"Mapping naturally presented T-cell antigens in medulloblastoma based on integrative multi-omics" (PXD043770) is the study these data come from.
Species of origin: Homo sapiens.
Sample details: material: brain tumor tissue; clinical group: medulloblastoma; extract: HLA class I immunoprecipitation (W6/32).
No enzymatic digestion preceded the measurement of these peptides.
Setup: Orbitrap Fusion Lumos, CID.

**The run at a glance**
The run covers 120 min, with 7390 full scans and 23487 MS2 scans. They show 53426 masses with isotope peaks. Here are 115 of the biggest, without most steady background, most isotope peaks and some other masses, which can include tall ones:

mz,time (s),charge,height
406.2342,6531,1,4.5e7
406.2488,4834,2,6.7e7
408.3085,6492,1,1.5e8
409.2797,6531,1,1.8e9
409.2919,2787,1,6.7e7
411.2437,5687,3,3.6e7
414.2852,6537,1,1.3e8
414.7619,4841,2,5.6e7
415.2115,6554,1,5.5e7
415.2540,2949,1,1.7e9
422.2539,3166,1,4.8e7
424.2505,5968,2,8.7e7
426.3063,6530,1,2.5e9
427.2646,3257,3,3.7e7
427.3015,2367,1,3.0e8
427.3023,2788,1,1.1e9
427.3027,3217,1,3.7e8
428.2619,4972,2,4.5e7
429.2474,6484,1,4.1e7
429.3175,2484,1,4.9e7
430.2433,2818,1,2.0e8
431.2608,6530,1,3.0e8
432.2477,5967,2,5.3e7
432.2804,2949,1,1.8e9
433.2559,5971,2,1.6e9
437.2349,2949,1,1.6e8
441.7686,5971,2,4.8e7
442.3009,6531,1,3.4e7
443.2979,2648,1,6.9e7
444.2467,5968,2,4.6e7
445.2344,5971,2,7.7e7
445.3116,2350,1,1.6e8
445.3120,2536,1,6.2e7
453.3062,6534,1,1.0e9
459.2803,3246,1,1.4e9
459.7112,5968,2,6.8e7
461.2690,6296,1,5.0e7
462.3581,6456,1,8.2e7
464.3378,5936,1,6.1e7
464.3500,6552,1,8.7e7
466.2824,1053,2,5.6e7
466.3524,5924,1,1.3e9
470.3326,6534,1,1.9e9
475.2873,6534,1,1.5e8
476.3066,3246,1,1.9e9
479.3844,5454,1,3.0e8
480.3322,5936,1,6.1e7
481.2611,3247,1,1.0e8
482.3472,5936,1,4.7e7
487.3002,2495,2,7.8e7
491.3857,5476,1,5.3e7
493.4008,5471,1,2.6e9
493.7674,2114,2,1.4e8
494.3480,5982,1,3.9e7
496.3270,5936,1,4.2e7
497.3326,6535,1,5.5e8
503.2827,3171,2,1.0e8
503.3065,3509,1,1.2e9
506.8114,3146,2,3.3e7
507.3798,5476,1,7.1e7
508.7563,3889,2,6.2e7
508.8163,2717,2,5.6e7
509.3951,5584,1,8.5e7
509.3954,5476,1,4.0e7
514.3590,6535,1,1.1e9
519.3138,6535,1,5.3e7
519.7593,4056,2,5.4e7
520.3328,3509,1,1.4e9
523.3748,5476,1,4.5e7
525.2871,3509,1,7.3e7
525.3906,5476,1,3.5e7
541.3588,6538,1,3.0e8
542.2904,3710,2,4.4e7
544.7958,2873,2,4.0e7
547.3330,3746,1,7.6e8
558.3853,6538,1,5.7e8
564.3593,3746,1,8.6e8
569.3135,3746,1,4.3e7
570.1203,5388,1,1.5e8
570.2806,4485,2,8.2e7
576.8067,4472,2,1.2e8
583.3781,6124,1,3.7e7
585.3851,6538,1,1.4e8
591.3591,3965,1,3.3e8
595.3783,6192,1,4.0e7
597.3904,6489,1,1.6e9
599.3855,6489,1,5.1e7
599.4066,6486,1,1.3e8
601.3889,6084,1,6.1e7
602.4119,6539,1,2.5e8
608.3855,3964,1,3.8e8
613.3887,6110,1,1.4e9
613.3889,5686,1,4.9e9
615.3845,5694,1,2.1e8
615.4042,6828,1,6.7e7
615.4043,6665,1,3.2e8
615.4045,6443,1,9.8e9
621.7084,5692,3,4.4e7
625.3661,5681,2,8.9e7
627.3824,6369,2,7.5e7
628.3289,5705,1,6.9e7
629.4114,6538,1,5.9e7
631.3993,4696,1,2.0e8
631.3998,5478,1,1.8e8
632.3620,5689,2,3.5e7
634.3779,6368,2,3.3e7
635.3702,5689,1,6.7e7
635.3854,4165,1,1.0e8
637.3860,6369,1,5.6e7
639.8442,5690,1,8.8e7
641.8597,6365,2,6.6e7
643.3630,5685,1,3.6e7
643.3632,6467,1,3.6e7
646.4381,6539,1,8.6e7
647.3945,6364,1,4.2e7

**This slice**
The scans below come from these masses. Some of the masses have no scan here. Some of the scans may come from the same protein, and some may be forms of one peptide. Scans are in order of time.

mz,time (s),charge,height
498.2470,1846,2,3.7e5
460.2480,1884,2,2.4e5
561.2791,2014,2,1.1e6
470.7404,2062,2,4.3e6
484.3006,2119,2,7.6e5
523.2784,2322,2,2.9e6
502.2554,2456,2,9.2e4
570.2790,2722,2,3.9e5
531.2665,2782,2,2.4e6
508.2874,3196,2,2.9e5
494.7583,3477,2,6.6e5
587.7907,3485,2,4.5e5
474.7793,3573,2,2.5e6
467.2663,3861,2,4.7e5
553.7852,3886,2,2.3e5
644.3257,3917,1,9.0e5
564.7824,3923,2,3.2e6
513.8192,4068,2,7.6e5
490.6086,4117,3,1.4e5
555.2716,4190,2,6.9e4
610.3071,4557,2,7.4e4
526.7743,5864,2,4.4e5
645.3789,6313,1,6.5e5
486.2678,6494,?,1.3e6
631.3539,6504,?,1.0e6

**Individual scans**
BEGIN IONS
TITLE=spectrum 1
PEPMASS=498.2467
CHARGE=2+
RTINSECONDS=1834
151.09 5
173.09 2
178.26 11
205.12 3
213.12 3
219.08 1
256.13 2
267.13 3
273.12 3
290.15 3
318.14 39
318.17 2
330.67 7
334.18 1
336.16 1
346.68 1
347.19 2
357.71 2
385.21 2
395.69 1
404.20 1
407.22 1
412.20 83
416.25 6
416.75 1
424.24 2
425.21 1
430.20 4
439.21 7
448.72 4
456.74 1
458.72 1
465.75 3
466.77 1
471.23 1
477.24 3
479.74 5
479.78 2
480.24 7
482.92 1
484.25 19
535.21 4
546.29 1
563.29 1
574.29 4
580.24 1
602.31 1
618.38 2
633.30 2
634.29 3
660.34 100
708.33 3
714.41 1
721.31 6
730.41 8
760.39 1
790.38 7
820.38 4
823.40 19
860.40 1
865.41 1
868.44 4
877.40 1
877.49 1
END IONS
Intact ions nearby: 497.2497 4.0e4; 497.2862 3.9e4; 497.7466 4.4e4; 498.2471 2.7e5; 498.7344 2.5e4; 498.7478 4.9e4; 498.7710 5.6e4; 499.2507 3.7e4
Call: no reliable match

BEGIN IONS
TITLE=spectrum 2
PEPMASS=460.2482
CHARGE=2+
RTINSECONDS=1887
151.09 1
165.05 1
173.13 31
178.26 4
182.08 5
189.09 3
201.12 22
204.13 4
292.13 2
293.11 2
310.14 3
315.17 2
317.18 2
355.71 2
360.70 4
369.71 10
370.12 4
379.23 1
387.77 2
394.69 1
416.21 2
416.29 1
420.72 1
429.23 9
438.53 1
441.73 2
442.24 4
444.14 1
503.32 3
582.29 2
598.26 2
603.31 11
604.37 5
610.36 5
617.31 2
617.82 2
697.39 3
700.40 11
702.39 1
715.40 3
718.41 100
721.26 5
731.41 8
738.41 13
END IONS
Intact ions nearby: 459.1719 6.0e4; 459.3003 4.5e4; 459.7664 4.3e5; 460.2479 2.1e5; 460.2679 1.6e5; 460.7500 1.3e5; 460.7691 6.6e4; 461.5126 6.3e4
Call: TSKPPVQY 0.95
Fragment annotation: 738.41 (b7+) | 603.31 (y5+) | 369.71 (b7++) | 731.41 (y6+) | 182.08 (y1+) | 610.36 (b6+) | 360.70 (b7-H2O++) | 189.09 (b2+) | 310.14 (y2+) | 317.18 (b3+) | 292.13 (y2-H2O+) | 293.11 (y2-NH3+)
Likely also present: TVNTSLVGK, charge 2, m/z 459.77; its peaks: 201.12 (b2+) | 204.13 (y2+) | 315.17 (b3+) | 416.21 (b4+) | 416.29 (y4+) | 503.32 (y5+) | 604.37 (y6+) | 715.40 (b7+) | 718.41 (y7+)

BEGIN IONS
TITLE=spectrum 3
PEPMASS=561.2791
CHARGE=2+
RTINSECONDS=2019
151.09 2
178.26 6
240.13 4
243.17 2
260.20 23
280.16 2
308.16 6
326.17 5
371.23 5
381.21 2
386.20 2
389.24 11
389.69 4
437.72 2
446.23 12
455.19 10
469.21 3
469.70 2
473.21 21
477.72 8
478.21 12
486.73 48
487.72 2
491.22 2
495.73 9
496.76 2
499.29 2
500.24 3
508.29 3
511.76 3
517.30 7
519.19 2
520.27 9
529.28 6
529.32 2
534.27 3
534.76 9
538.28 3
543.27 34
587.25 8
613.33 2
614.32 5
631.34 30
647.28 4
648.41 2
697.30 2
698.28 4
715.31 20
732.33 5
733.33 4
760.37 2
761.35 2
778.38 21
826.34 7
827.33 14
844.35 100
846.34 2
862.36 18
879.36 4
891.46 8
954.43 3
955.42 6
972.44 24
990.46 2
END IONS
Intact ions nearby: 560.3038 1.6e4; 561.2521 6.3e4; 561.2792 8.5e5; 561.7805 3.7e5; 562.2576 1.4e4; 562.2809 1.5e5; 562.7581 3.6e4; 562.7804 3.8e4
Call: ETIM[Oxidation]NQEKL 0.99
Fragment annotation: 844.35 (b7-H2O+) | 486.73 (b8-H2O++) | 631.34 (y5+) | 972.44 (b8-H2O+) | 260.20 (y2+) | 778.38 (y6+) | 473.21 (b4-H2O+) | 715.31 (b6-H2O+) | 862.36 (b7+) | 446.23 (y7++) | 389.24 (y3+) | 495.73 (b8++) | 891.46 (y7+) | 587.25 (b5-H2O+) | 517.30 (y4+) | 529.28 (parent-CH4SO++) | 371.23 (y3-H2O+) | 326.17 (b3-H2O+) | 614.32 (y5-NH3+) | 389.69 (y6++) | 733.33 (b6+) | 990.46 (b8+) | 491.22 (b4+) | 761.35 (y6-NH3+) | 519.19 (internal-M[Oxidation]NQE) | 499.29 (y4-H2O+) | 613.33 (y5-H2O+) | 760.37 (y6-H2O+) | 496.76 (y8++) | 243.17 (y2-NH3+) | 386.20 (internal-QEK) | 437.72 (y7-NH3++)

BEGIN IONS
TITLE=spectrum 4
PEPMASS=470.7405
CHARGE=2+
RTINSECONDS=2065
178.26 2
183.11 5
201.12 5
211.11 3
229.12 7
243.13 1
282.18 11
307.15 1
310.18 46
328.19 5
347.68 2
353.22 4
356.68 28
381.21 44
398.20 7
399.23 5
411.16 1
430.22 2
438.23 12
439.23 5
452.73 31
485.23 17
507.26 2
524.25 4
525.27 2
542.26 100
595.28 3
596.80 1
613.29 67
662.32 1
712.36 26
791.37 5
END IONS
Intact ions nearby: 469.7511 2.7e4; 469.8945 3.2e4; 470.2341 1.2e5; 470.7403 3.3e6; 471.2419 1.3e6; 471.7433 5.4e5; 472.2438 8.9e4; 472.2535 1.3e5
Call: EVVAGSHEL 0.99
Fragment annotation: 542.26 (y5+) | 613.29 (y6+) | 310.18 (b3-H2O+) | 381.21 (b4-H2O+) | 356.68 (y7++) | 712.36 (y7+) | 485.23 (y4+) | 438.23 (b5-H2O+) | 398.20 (y3+) | 229.12 (b2+) | 201.12 (a2+) | 791.37 (b8-H2O+) | 328.19 (b3+) | 399.23 (b4+) | 524.25 (y5-H2O+) | 211.11 (b2-H2O+) | 595.28 (y6-H2O+) | 525.27 (b6-H2O+) | 347.68 (y7-H2O++) | 307.15 (y6++) | 662.32 (b7-H2O+) | 411.16 (internal-GSHE) | 243.13 (y2-H2O+)

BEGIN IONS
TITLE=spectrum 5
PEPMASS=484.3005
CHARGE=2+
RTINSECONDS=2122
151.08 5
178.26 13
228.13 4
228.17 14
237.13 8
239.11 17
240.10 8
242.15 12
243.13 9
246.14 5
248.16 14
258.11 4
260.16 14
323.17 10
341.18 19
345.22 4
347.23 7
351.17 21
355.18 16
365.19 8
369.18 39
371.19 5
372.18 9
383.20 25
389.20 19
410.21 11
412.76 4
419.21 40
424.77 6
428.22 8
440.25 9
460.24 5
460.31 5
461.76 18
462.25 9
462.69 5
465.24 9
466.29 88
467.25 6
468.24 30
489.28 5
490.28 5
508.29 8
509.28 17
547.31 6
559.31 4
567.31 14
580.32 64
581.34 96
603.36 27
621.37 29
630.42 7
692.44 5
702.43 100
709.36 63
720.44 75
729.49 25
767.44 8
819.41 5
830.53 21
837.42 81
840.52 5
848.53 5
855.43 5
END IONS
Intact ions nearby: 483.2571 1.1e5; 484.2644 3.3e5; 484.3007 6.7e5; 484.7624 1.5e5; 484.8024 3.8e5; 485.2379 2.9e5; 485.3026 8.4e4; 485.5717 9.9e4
Call: HTVGIIVKT 0.99
Fragment annotation: 702.43 (b7-H2O+) | 720.44 (b7+) | 621.37 (b6+) | 603.36 (b6-H2O+) | 729.49 (y7+) | 830.53 (y8+) | 239.11 (b2+) | 248.16 (y2+) | 508.29 (b5+) | 347.23 (y3+) | 630.42 (y6+) | 424.77 (b8++) | 490.28 (b5-H2O+) | 848.53 (b8+) | 692.44 (a7+) | 460.31 (y4+)

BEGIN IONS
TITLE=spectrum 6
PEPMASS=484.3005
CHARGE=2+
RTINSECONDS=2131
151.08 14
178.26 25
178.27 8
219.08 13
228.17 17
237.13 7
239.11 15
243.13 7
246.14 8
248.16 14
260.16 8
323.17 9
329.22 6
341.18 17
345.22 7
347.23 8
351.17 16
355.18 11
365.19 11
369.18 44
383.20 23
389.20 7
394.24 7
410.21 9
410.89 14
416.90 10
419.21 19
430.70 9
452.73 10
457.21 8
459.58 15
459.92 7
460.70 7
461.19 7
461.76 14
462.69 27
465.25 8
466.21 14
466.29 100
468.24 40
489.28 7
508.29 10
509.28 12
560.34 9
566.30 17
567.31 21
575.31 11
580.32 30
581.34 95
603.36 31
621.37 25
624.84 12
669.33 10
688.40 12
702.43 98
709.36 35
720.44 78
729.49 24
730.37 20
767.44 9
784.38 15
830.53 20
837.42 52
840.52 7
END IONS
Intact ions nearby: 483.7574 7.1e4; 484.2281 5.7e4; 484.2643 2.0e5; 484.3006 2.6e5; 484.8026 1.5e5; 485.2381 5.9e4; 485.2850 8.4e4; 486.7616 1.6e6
Same precursor as scan 5 and at about the same time. The peaks in common include scan 5's b2+, b5+, b6+, b7+, y2+, y3+, y7+ and y8+.
Call: HTVGIIVKT 0.99
Fragment annotation: 702.43 (b7-H2O+) | 720.44 (b7+) | 603.36 (b6-H2O+) | 621.37 (b6+) | 729.49 (y7+) | 830.53 (y8+) | 239.11 (b2+) | 248.16 (y2+) | 508.29 (b5+) | 347.23 (y3+) | 329.22 (y3-H2O+)

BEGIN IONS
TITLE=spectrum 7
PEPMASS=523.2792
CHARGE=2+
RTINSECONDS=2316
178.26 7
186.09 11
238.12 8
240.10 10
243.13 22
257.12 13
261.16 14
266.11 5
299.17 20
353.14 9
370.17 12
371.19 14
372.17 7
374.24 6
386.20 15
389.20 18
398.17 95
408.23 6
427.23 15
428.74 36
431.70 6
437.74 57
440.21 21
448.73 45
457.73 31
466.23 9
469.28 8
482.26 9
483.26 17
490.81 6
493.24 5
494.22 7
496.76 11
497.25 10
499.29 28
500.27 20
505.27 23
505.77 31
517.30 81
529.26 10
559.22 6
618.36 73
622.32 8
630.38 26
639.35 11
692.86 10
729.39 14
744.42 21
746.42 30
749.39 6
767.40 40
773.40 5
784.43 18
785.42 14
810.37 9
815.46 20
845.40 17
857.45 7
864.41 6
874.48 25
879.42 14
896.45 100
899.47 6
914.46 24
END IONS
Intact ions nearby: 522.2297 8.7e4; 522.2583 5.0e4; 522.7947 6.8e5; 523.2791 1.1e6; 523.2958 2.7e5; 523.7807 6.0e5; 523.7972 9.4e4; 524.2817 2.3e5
Call: ETANLKQEL 0.99
Fragment annotation: 896.45 (b8-H2O+) | 398.17 (b4-H2O+) | 517.30 (y4+) | 448.73 (b8-H2O++) | 767.40 (b7-H2O+) | 457.73 (b8++) | 499.29 (y4-H2O+) | 630.38 (y5+) | 914.46 (b8+) | 243.13 (y2-H2O+) | 744.42 (y6+) | 500.27 (y4-NH3+) | 815.46 (y7+) | 389.20 (y3+) | 386.20 (internal-KQE) | 785.42 (b7+) | 371.19 (y3-H2O+) | 186.09 (internal-AN) | 639.35 (b6-H2O+) | 529.26 (b5+) | 372.17 (y3-NH3+) | 408.23 (y7++)
Likely also present: AVQQPFINK, charge 2, m/z 522.80; its peaks: 261.16 (y2+) | 299.17 (b3+) | 374.24 (y3+) | 427.23 (b4+) | 618.36 (y5+) | 746.42 (y6+) | 784.43 (b7+) | 874.48 (y7+)

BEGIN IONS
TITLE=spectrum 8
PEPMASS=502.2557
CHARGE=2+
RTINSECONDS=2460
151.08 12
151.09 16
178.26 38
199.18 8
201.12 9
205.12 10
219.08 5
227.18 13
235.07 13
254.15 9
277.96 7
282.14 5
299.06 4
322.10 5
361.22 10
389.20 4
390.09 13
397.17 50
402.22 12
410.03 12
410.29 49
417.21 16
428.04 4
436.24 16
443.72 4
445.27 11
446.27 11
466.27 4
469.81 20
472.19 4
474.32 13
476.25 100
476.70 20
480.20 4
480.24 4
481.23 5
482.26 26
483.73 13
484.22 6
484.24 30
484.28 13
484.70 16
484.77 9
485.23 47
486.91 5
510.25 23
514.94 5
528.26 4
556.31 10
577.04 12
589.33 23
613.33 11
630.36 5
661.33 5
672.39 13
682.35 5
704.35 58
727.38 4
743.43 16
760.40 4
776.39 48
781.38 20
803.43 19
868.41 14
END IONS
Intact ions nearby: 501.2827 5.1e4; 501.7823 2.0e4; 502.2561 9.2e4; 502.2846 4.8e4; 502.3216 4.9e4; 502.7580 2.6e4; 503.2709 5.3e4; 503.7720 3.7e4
Call: EAVDIDRSV 0.99
Fragment annotation: 476.25 (y4+) | 704.35 (y6+) | 397.17 (b4-H2O+) | 589.33 (y5+) | 510.25 (b5-H2O+) | 781.38 (b7-H2O+) | 803.43 (y7+) | 868.41 (b8-H2O+) | 402.22 (y7++) | 205.12 (y2+) | 361.22 (y3+) | 282.14 (b3-H2O+) | 528.26 (b5+) | 443.72 (b8++)

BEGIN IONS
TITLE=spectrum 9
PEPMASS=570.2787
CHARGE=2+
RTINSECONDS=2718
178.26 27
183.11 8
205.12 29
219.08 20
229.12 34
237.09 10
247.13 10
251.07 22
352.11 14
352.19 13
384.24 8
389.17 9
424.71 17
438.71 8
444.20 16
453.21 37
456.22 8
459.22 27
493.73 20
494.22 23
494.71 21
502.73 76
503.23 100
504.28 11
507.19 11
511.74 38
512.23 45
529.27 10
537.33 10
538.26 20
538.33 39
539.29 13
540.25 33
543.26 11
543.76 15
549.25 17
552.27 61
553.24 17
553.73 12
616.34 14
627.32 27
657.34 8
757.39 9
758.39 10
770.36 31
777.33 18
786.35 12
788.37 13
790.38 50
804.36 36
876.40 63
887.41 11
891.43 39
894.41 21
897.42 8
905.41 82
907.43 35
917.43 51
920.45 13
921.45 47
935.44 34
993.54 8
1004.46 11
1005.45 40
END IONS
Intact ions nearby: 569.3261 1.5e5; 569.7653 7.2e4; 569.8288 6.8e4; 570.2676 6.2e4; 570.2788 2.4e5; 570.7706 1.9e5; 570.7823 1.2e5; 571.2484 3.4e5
Call: EIM[Oxidation]RNQFSV 0.99
Fragment annotation: 503.23 (b8-NH3++) | 502.73 (b8-H2O++) | 917.43 (b7-H2O+) | 1005.45 (b8-NH3+) | 511.74 (b8++) | 935.44 (b7+) | 770.36 (b6-H2O+) | 205.12 (y2+) | 459.22 (b7-H2O++) | 352.19 (y3+) | 788.37 (b6+) | 1004.46 (b8-H2O+) | 897.42 (y7+)

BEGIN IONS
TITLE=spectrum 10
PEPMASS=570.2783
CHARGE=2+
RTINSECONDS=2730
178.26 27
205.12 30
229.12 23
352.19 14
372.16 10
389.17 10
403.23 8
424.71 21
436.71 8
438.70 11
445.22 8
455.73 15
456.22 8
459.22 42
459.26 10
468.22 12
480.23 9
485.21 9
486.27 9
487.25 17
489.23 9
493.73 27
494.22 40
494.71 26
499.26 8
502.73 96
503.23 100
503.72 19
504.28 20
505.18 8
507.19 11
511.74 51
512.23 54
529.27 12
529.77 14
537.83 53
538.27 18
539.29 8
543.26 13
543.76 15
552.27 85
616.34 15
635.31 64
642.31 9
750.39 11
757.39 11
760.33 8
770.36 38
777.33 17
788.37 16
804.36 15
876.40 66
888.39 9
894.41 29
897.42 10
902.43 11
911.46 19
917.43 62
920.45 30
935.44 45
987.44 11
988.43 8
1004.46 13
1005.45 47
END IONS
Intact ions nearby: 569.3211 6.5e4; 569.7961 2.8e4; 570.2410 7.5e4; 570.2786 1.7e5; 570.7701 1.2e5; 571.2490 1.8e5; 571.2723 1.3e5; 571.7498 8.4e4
Same precursor as scan 9 and at about the same time. The peaks in common include scan 9's b6+, b7+, b8++, y2+, y3+ and y7+.
Call: EIM[Oxidation]RNQFSV 0.99
Fragment annotation: 503.23 (b8-NH3++) | 502.73 (b8-H2O++) | 917.43 (b7-H2O+) | 511.74 (b8++) | 1005.45 (b8-NH3+) | 935.44 (b7+) | 459.22 (b7-H2O++) | 770.36 (b6-H2O+) | 205.12 (y2+) | 788.37 (b6+) | 352.19 (y3+) | 1004.46 (b8-H2O+) | 468.22 (b7++) | 750.39 (y6+) | 897.42 (y7+) | 372.16 (b3-H2O+) | 642.31 (b5-H2O+)

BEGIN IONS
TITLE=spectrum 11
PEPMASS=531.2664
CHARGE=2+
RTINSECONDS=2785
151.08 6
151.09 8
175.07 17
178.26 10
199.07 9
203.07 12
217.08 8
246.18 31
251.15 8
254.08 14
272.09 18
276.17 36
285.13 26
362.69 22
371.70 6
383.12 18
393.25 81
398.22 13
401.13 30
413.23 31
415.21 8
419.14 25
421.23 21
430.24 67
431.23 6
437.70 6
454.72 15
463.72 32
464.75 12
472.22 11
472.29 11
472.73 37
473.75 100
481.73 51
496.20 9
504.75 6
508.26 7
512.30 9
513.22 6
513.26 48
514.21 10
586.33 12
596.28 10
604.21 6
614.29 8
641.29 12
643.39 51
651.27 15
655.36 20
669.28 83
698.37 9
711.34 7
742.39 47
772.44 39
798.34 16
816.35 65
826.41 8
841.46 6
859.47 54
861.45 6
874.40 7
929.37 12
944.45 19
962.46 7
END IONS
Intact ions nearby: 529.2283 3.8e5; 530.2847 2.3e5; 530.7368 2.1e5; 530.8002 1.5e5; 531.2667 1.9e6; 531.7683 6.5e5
Call: DSSEIHFKV 0.99
Fragment annotation: 473.75 (y8++) | 669.28 (b6+) | 393.25 (y3+) | 430.24 (y7++) | 816.35 (b7+) | 859.47 (y7+) | 643.39 (y5+) | 772.44 (y6+) | 472.73 (b8++) | 276.17 (internal-FK) | 463.72 (b8-H2O++) | 246.18 (y2+) | 413.23 (internal-HFK) | 401.13 (b4-H2O+) | 285.13 (internal-HF) | 419.14 (b4+) | 421.23 (y7-H2O++) | 944.45 (b8+) | 272.09 (b3-H2O+) | 175.07 (a2+) | 798.34 (b7-H2O+) | 651.27 (b6-H2O+) | 398.22 (internal-IHF) | 203.07 (b2+) | 641.29 (a6+) | 464.75 (y8-H2O++) | 514.21 (b5-H2O+) | 512.30 (y4-H2O+) | 199.07 (internal-SE-H2O) | 217.08 (internal-SE) | 251.15 (internal-IH) | 841.46 (y7-H2O+)

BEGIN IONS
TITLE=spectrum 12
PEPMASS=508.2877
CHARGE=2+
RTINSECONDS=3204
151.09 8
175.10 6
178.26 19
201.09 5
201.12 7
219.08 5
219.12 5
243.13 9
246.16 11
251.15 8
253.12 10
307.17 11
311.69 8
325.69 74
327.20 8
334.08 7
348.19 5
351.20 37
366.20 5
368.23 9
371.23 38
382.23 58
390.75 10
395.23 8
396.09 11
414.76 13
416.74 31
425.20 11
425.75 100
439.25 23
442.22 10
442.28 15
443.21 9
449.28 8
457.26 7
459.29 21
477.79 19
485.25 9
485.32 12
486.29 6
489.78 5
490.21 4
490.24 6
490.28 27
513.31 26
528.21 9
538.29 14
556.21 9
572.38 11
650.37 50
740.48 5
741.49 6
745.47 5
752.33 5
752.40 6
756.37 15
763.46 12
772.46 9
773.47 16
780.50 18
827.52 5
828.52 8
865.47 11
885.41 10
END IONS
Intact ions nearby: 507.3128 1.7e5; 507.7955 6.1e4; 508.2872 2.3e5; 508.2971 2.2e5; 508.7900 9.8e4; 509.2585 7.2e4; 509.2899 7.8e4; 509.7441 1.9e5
Call: RSLGVHLSF 0.99
Fragment annotation: 425.75 (b8++) | 325.69 (b6++) | 382.23 (b7++) | 650.37 (b6+) | 416.74 (b8-H2O++) | 513.31 (b5+) | 485.32 (a5+) | 763.46 (b7+) | 253.12 (y2+) | 485.25 (y4-H2O+) | 251.15 (internal-HL) | 201.12 (internal-SL) | 366.20 (y3+) | 348.19 (y3-H2O+)
Likely also present: EIAEIKAQL, charge 2, m/z 507.79; its peaks: 243.13 (b2+) | 443.21 (b4+) | 459.29 (y4+) | 572.38 (y5+) | 772.46 (y7+)

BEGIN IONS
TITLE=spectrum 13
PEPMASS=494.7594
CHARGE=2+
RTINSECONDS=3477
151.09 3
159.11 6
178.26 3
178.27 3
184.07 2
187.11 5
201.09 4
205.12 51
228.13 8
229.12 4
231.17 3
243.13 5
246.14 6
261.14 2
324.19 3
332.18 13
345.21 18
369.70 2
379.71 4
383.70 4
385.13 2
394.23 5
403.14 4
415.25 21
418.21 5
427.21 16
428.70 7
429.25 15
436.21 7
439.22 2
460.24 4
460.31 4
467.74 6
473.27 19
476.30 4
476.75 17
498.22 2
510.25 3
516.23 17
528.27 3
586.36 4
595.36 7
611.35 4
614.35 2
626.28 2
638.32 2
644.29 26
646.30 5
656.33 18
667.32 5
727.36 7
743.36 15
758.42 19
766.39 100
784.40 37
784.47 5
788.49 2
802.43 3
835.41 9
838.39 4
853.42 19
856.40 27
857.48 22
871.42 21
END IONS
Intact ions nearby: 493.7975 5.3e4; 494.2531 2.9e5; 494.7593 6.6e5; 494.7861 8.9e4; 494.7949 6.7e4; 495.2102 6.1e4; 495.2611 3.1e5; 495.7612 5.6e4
Call: ETFGHLVSV 0.99
Fragment annotation: 766.39 (b7-H2O+) | 205.12 (y2+) | 784.40 (b7+) | 853.42 (b8-H2O+) | 758.42 (y7+) | 427.21 (b8-H2O++) | 436.21 (b8++) | 667.32 (b6-H2O+) | 187.11 (y2-H2O+) | 611.35 (y6+) | 379.71 (y7++) | 383.70 (b7-H2O++)
Likely also present: DASEIQVQV, charge 2, m/z 494.75; its peaks: 246.14 (y2+) | 345.21 (y3+) | 403.14 (b4+) | 473.27 (y4+) | 516.23 (b5+) | 586.36 (y5+) | 644.29 (b6+) | 743.36 (b7+) | 802.43 (y7+) | 871.42 (b8+)

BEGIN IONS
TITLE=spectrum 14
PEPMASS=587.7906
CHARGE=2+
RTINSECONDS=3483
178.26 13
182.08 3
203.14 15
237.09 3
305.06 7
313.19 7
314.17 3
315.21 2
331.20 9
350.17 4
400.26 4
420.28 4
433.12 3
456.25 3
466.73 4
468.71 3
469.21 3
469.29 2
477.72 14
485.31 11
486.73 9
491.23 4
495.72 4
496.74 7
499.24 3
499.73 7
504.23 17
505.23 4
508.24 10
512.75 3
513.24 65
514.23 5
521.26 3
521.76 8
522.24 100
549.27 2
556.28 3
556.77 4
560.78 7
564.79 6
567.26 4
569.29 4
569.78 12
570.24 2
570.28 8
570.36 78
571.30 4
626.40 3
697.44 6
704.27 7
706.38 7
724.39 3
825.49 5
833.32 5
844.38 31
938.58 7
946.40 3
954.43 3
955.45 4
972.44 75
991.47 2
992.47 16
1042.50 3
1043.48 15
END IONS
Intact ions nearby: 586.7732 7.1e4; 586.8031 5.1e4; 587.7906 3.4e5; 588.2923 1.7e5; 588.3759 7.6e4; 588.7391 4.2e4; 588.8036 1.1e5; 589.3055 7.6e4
Call: TTFEHDIQAL 0.90
Fragment annotation: 522.24 (b9++) | 972.44 (b8+) | 513.24 (b9-H2O++) | 844.38 (b7+) | 1043.48 (b9+) | 203.14 (y2+) | 477.72 (b8-H2O++) | 331.20 (y3+) | 486.73 (b8++) | 313.19 (y3-H2O+) | 955.45 (y8-NH3+) | 350.17 (b3+) | 314.17 (y3-NH3+) | 954.43 (b8-H2O+)

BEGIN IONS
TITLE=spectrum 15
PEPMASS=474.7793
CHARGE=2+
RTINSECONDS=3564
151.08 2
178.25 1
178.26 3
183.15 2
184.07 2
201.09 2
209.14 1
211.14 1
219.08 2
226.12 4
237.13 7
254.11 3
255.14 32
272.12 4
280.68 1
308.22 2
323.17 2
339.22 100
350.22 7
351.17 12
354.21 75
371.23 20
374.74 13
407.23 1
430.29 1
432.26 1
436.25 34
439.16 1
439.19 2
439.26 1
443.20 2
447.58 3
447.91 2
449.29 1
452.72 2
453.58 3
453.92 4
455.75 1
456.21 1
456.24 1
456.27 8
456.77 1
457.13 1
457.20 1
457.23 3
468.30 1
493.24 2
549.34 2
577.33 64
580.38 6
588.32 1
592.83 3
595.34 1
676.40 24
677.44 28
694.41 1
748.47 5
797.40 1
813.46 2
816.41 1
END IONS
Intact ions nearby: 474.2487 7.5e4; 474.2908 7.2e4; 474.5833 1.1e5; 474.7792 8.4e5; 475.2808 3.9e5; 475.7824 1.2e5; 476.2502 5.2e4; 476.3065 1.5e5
Call: EAAPLLVHV 0.99
Fragment annotation: 339.22 (y6++) | 354.21 (y3+) | 577.33 (b6-H2O+) | 255.14 (y2+) | 677.44 (y6+) | 676.40 (b7-H2O+) | 374.74 (y7++) | 351.17 (b4-H2O+) | 350.22 (internal-LVH) | 237.13 (y2-H2O+) | 580.38 (y5+) | 748.47 (y7+) | 272.12 (b3+) | 254.11 (b3-H2O+) | 813.46 (b8-H2O+) | 183.15 (internal-PL-CO) | 201.09 (b2+) | 694.41 (b7+) | 407.23 (b8-H2O++) | 449.29 (y4-H2O+) | 211.14 (internal-PL) | 595.34 (b6+)

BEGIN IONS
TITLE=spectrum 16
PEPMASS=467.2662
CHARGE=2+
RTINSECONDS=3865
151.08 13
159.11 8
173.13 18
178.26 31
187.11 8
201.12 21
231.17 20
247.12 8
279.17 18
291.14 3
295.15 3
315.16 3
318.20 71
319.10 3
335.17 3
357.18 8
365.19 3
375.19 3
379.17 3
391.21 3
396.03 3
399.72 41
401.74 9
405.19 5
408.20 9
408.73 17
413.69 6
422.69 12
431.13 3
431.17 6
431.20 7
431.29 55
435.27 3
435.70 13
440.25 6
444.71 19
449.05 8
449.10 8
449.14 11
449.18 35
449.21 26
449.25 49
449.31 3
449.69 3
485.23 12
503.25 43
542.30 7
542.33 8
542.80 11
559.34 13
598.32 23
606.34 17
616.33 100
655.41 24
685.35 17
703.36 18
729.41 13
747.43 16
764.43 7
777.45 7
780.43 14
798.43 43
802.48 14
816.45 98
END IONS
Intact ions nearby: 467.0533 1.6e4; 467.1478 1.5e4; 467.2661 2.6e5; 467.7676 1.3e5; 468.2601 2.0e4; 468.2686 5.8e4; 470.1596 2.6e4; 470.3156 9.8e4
Call: SVSTQLSLV 0.99
Fragment annotation: 616.33 (b6+) | 816.45 (b8+) | 318.20 (y3+) | 431.29 (y4+) | 798.43 (b8-H2O+) | 503.25 (b5+) | 598.32 (b6-H2O+) | 201.12 (internal-LS) | 231.17 (y2+) | 703.36 (b7+) | 173.13 (internal-LS-CO) | 685.35 (b7-H2O+) | 747.43 (y7+) | 559.34 (y5+) | 729.41 (y7-H2O+) | 485.23 (b5-H2O+) | 159.11 (a2+) | 187.11 (b2+) | 357.18 (b4-H2O+) | 375.19 (b4+)

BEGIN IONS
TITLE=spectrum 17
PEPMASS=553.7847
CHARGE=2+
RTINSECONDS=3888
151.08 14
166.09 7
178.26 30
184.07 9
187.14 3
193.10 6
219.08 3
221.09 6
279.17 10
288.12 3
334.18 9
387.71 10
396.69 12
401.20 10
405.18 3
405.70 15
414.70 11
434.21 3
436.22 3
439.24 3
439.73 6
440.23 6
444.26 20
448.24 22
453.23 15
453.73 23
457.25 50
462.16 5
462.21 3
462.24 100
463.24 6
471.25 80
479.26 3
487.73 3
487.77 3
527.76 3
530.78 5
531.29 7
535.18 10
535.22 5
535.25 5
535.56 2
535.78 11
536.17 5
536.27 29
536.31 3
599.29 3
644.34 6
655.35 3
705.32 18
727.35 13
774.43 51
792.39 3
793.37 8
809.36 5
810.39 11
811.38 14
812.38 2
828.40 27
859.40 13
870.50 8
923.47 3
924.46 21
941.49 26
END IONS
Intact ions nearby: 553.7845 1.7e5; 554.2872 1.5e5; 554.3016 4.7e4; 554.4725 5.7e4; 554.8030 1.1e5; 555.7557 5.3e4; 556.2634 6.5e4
Call: QSVHFQTIF 0.99
Fragment annotation: 462.24 (b8-H2O++) | 471.25 (b8++) | 828.40 (b7+) | 941.49 (b8+) | 924.46 (b8-NH3+) | 405.70 (b7-H2O++) | 811.38 (b7-NH3+) | 727.35 (b6+) | 810.39 (b7-H2O+) | 414.70 (b7++) | 279.17 (y2+) | 166.09 (y1+) | 434.21 (b4-H2O+) | 599.29 (b5+) | 923.47 (b8-H2O+) | 655.35 (y5+)

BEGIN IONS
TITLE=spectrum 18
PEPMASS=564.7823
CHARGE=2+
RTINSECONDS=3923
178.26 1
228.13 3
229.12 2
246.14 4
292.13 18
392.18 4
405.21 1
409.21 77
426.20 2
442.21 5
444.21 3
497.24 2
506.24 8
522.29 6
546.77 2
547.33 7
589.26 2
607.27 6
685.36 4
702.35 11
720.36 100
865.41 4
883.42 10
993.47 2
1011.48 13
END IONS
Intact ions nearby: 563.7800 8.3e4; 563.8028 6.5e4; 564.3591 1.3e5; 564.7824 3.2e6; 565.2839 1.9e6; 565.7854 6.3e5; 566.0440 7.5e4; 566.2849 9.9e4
Call: EVSQYIYQV 0.99
Fragment annotation: 720.36 (b6+) | 409.21 (y3+) | 292.13 (internal-QY) | 1011.48 (b8+) | 702.35 (b6-H2O+) | 883.42 (b7+) | 607.27 (b5+) | 522.29 (y4+) | 392.18 (y3-NH3+) | 685.36 (y5+) | 246.14 (y2+) | 865.41 (b7-H2O+) | 444.21 (b4+) | 228.13 (y2-H2O+) | 589.26 (b5-H2O+) | 993.47 (b8-H2O+) | 426.20 (b4-H2O+) | 229.12 (b2+) | 405.21 (internal-QYI)

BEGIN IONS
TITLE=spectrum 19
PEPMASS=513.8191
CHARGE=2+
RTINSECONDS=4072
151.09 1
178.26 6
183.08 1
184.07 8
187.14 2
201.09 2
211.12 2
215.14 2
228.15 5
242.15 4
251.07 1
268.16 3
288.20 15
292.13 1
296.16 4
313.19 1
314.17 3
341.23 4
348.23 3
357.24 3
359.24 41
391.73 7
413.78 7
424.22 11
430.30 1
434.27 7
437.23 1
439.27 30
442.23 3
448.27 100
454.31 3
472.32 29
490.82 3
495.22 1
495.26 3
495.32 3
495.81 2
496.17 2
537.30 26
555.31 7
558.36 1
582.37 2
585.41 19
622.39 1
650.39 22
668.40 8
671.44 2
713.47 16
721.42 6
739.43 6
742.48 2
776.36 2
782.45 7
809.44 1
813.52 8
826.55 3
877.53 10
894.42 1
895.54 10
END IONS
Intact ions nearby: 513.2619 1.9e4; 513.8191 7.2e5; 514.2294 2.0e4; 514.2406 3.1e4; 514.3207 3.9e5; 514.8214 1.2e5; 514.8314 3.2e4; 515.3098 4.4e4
Call: EAIQLIARI 0.99
Fragment annotation: 448.27 (b8++) | 359.24 (y3+) | 439.27 (b8-H2O++) | 472.32 (y4+) | 537.30 (b5-H2O+) | 650.39 (b6-H2O+) | 585.41 (y5+) | 713.47 (y6+) | 288.20 (y2+) | 424.22 (b4-H2O+) | 895.54 (b8+) | 877.53 (b8-H2O+) | 668.40 (b6+) | 413.78 (y7++) | 555.31 (b5+) | 721.42 (b7-H2O+) | 739.43 (b7+) | 228.15 (internal-AR) | 341.23 (y3-H2O+) | 242.15 (internal-IQ) | 296.16 (b3-H2O+) | 454.31 (y4-H2O+) | 442.23 (b4+) | 314.17 (b3+) | 357.24 (y6++) | 826.55 (y7+) | 201.09 (b2+) | 183.08 (b2-H2O+) | 313.19 (internal-AIQ)

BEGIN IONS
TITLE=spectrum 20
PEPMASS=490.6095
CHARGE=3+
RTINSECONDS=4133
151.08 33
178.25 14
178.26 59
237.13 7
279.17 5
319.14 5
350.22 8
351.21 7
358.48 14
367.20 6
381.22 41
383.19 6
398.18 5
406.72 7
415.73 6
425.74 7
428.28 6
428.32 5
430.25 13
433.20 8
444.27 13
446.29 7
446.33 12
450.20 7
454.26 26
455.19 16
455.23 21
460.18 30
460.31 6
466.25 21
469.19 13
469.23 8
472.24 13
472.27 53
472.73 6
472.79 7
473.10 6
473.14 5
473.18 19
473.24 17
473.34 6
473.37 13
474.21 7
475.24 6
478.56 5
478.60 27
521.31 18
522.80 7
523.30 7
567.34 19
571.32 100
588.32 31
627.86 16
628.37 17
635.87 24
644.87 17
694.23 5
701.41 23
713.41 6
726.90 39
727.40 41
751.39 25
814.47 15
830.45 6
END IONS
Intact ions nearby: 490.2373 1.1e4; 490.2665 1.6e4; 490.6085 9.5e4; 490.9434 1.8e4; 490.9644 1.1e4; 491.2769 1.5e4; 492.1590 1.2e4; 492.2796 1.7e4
Call: QSLPLTEIIRHY 0.99
Fragment annotation: 571.32 (y9++) | 381.22 (y9+++) | 588.32 (y4+) | 751.39 (b7-H2O+) | 635.87 (b11-H2O++) | 701.41 (y5+) | 466.25 (y7++) | 567.34 (b10-H2O++) | 521.31 (b5-H2O+) | 628.37 (y10++ 13C) | 644.87 (b11++) | 627.86 (y10++) | 523.30 (y8++ 13C) | 406.72 (y6-H2O++) | 351.21 (y5++) | 522.80 (y8++) | 415.73 (y6++) | 830.45 (y6+) | 475.24 (y3+) | 319.14 (y2+)

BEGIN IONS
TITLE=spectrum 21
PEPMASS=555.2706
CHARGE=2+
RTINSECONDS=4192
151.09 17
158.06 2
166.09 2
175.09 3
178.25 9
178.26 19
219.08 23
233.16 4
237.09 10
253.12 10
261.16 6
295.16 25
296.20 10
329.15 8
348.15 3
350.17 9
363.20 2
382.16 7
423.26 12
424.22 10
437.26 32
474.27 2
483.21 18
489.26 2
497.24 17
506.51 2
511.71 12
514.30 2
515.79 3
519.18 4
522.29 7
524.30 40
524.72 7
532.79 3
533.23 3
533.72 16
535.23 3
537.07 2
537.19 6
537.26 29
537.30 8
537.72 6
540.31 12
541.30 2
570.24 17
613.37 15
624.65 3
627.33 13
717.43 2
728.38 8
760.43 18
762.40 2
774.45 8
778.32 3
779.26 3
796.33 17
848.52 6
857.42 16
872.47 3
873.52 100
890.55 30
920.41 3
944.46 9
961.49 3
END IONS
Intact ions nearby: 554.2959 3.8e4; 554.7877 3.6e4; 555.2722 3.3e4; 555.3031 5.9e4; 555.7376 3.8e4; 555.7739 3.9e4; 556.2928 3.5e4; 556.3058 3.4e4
Call: LSLPESTESF 0.99
Fragment annotation: 483.21 (y4+) | 796.33 (y7+) | 570.24 (y5+) | 857.42 (b8+) | 627.33 (b6+) | 540.31 (b5+) | 296.20 (b3-H2O+) | 253.12 (y2+) | 944.46 (b9+) | 728.38 (b7+) | 382.16 (y3+) | 522.29 (b5-H2O+) | 778.32 (y7-H2O+) | 166.09 (y1+)

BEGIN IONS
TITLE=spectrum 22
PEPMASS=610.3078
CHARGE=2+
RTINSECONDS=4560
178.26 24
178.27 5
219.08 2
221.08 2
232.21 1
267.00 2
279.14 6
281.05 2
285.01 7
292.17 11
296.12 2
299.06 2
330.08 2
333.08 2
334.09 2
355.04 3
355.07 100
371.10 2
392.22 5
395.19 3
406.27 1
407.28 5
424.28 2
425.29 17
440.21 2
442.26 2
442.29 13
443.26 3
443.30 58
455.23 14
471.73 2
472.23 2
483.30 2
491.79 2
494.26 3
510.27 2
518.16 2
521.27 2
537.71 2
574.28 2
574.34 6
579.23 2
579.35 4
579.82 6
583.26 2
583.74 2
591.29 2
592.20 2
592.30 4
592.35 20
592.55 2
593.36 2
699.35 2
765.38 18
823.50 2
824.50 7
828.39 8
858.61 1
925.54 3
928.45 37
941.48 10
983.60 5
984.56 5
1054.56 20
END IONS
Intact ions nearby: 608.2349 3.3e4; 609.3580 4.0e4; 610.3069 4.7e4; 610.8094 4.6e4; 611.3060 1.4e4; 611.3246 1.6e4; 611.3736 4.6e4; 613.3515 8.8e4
Call: YKYPFELIM[Oxidation] 0.99
Fragment annotation: 928.45 (y7+) | 1054.56 (b8+) | 765.38 (y6+) | 455.23 (b3+) | 292.17 (b2+) | 941.48 (b7+) | 828.39 (b6+) | 279.14 (y2+) | 392.22 (y3+) | 521.27 (y4+) | 699.35 (b5+)

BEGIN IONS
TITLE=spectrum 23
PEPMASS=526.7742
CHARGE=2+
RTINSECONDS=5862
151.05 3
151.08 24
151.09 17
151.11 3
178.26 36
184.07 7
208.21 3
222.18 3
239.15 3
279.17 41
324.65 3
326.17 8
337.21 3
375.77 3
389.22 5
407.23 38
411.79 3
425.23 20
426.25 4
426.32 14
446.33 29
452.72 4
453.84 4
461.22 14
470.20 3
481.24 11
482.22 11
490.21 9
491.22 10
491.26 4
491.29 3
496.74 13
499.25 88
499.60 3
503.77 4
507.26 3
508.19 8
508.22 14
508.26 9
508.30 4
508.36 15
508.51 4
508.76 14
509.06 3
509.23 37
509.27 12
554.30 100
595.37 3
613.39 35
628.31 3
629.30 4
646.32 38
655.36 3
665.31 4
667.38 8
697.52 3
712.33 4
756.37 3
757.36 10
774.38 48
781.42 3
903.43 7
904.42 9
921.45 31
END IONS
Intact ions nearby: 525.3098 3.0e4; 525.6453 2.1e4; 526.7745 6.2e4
Call: EAANLFQFL 0.99
Fragment annotation: 554.30 (y4+) | 499.25 (b5+) | 774.38 (b7+) | 279.17 (y2+) | 407.23 (y3+) | 646.32 (b6+) | 921.45 (b8+) | 482.22 (b5-NH3+) | 481.24 (b5-H2O+) | 757.36 (b7-NH3+) | 904.42 (b8-NH3+) | 667.38 (y5+) | 903.43 (b8-H2O+) | 389.22 (y3-H2O+) | 629.30 (b6-NH3+) | 756.37 (b7-H2O+) | 628.31 (b6-H2O+) | 781.42 (y6+)

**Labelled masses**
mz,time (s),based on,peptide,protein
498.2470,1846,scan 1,unknown,-
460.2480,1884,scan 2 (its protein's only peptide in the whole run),TSKPPVQY,ABHD3 (rests on one peptide)
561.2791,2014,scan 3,ETIM[Oxidation]NQEKL,BTF3
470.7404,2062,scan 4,EVVAGSHEL,SPTBN1
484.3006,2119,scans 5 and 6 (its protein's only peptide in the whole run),HTVGIIVKT,PHF12 (rests on one peptide)
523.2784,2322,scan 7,ETANLKQEL,TMCC3
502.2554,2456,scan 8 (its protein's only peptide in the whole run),EAVDIDRSV,PMPCA (rests on one peptide)
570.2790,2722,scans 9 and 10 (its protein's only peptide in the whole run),EIM[Oxidation]RNQFSV,XAB2 (rests on one peptide)
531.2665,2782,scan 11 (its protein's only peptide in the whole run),DSSEIHFKV,SUMO1 (or a close relative) (rests on one peptide)
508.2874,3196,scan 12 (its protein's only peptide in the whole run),RSLGVHLSF,ARFGAP3 (or a close relative) (rests on one peptide)
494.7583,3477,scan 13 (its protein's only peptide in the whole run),ETFGHLVSV,ZNF274 (rests on one peptide)
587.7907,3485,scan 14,TTFEHDIQAL,SPTBN1
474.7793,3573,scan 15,EAAPLLVHV,KLHL6
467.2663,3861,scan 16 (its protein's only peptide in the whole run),SVSTQLSLV,SMIM30 (rests on one peptide)
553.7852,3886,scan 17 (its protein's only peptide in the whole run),QSVHFQTIF,RARS1 (rests on one peptide)
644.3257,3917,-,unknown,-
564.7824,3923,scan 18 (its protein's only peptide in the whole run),EVSQYIYQV,AP2B1 (rests on one peptide)
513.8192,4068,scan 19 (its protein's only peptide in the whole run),EAIQLIARI,PGM1 (rests on one peptide)
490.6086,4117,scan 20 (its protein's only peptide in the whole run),QSLPLTEIIRHY,STAT2 (rests on one peptide)
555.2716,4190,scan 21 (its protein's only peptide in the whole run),LSLPESTESF,ZNF106 (rests on one peptide)
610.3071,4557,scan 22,YKYPFELIM[Oxidation],SEC14L1
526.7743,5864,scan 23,EAANLFQFL,KLHL6
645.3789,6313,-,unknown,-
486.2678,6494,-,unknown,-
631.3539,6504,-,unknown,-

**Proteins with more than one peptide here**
- Scans 4 and 14: 2 peptides of Spectrin beta chain, non-erythrocytic 1 (SPTBN1, Q01082). These scans cover residues 1718-1726 and 1847-1856 of its 2364 residues.
- Scans 15 and 23: 2 peptides of Kelch-like protein 6 (KLHL6, Q8WZ60). These scans cover residues 147-155 and 450-458 of its 621 residues.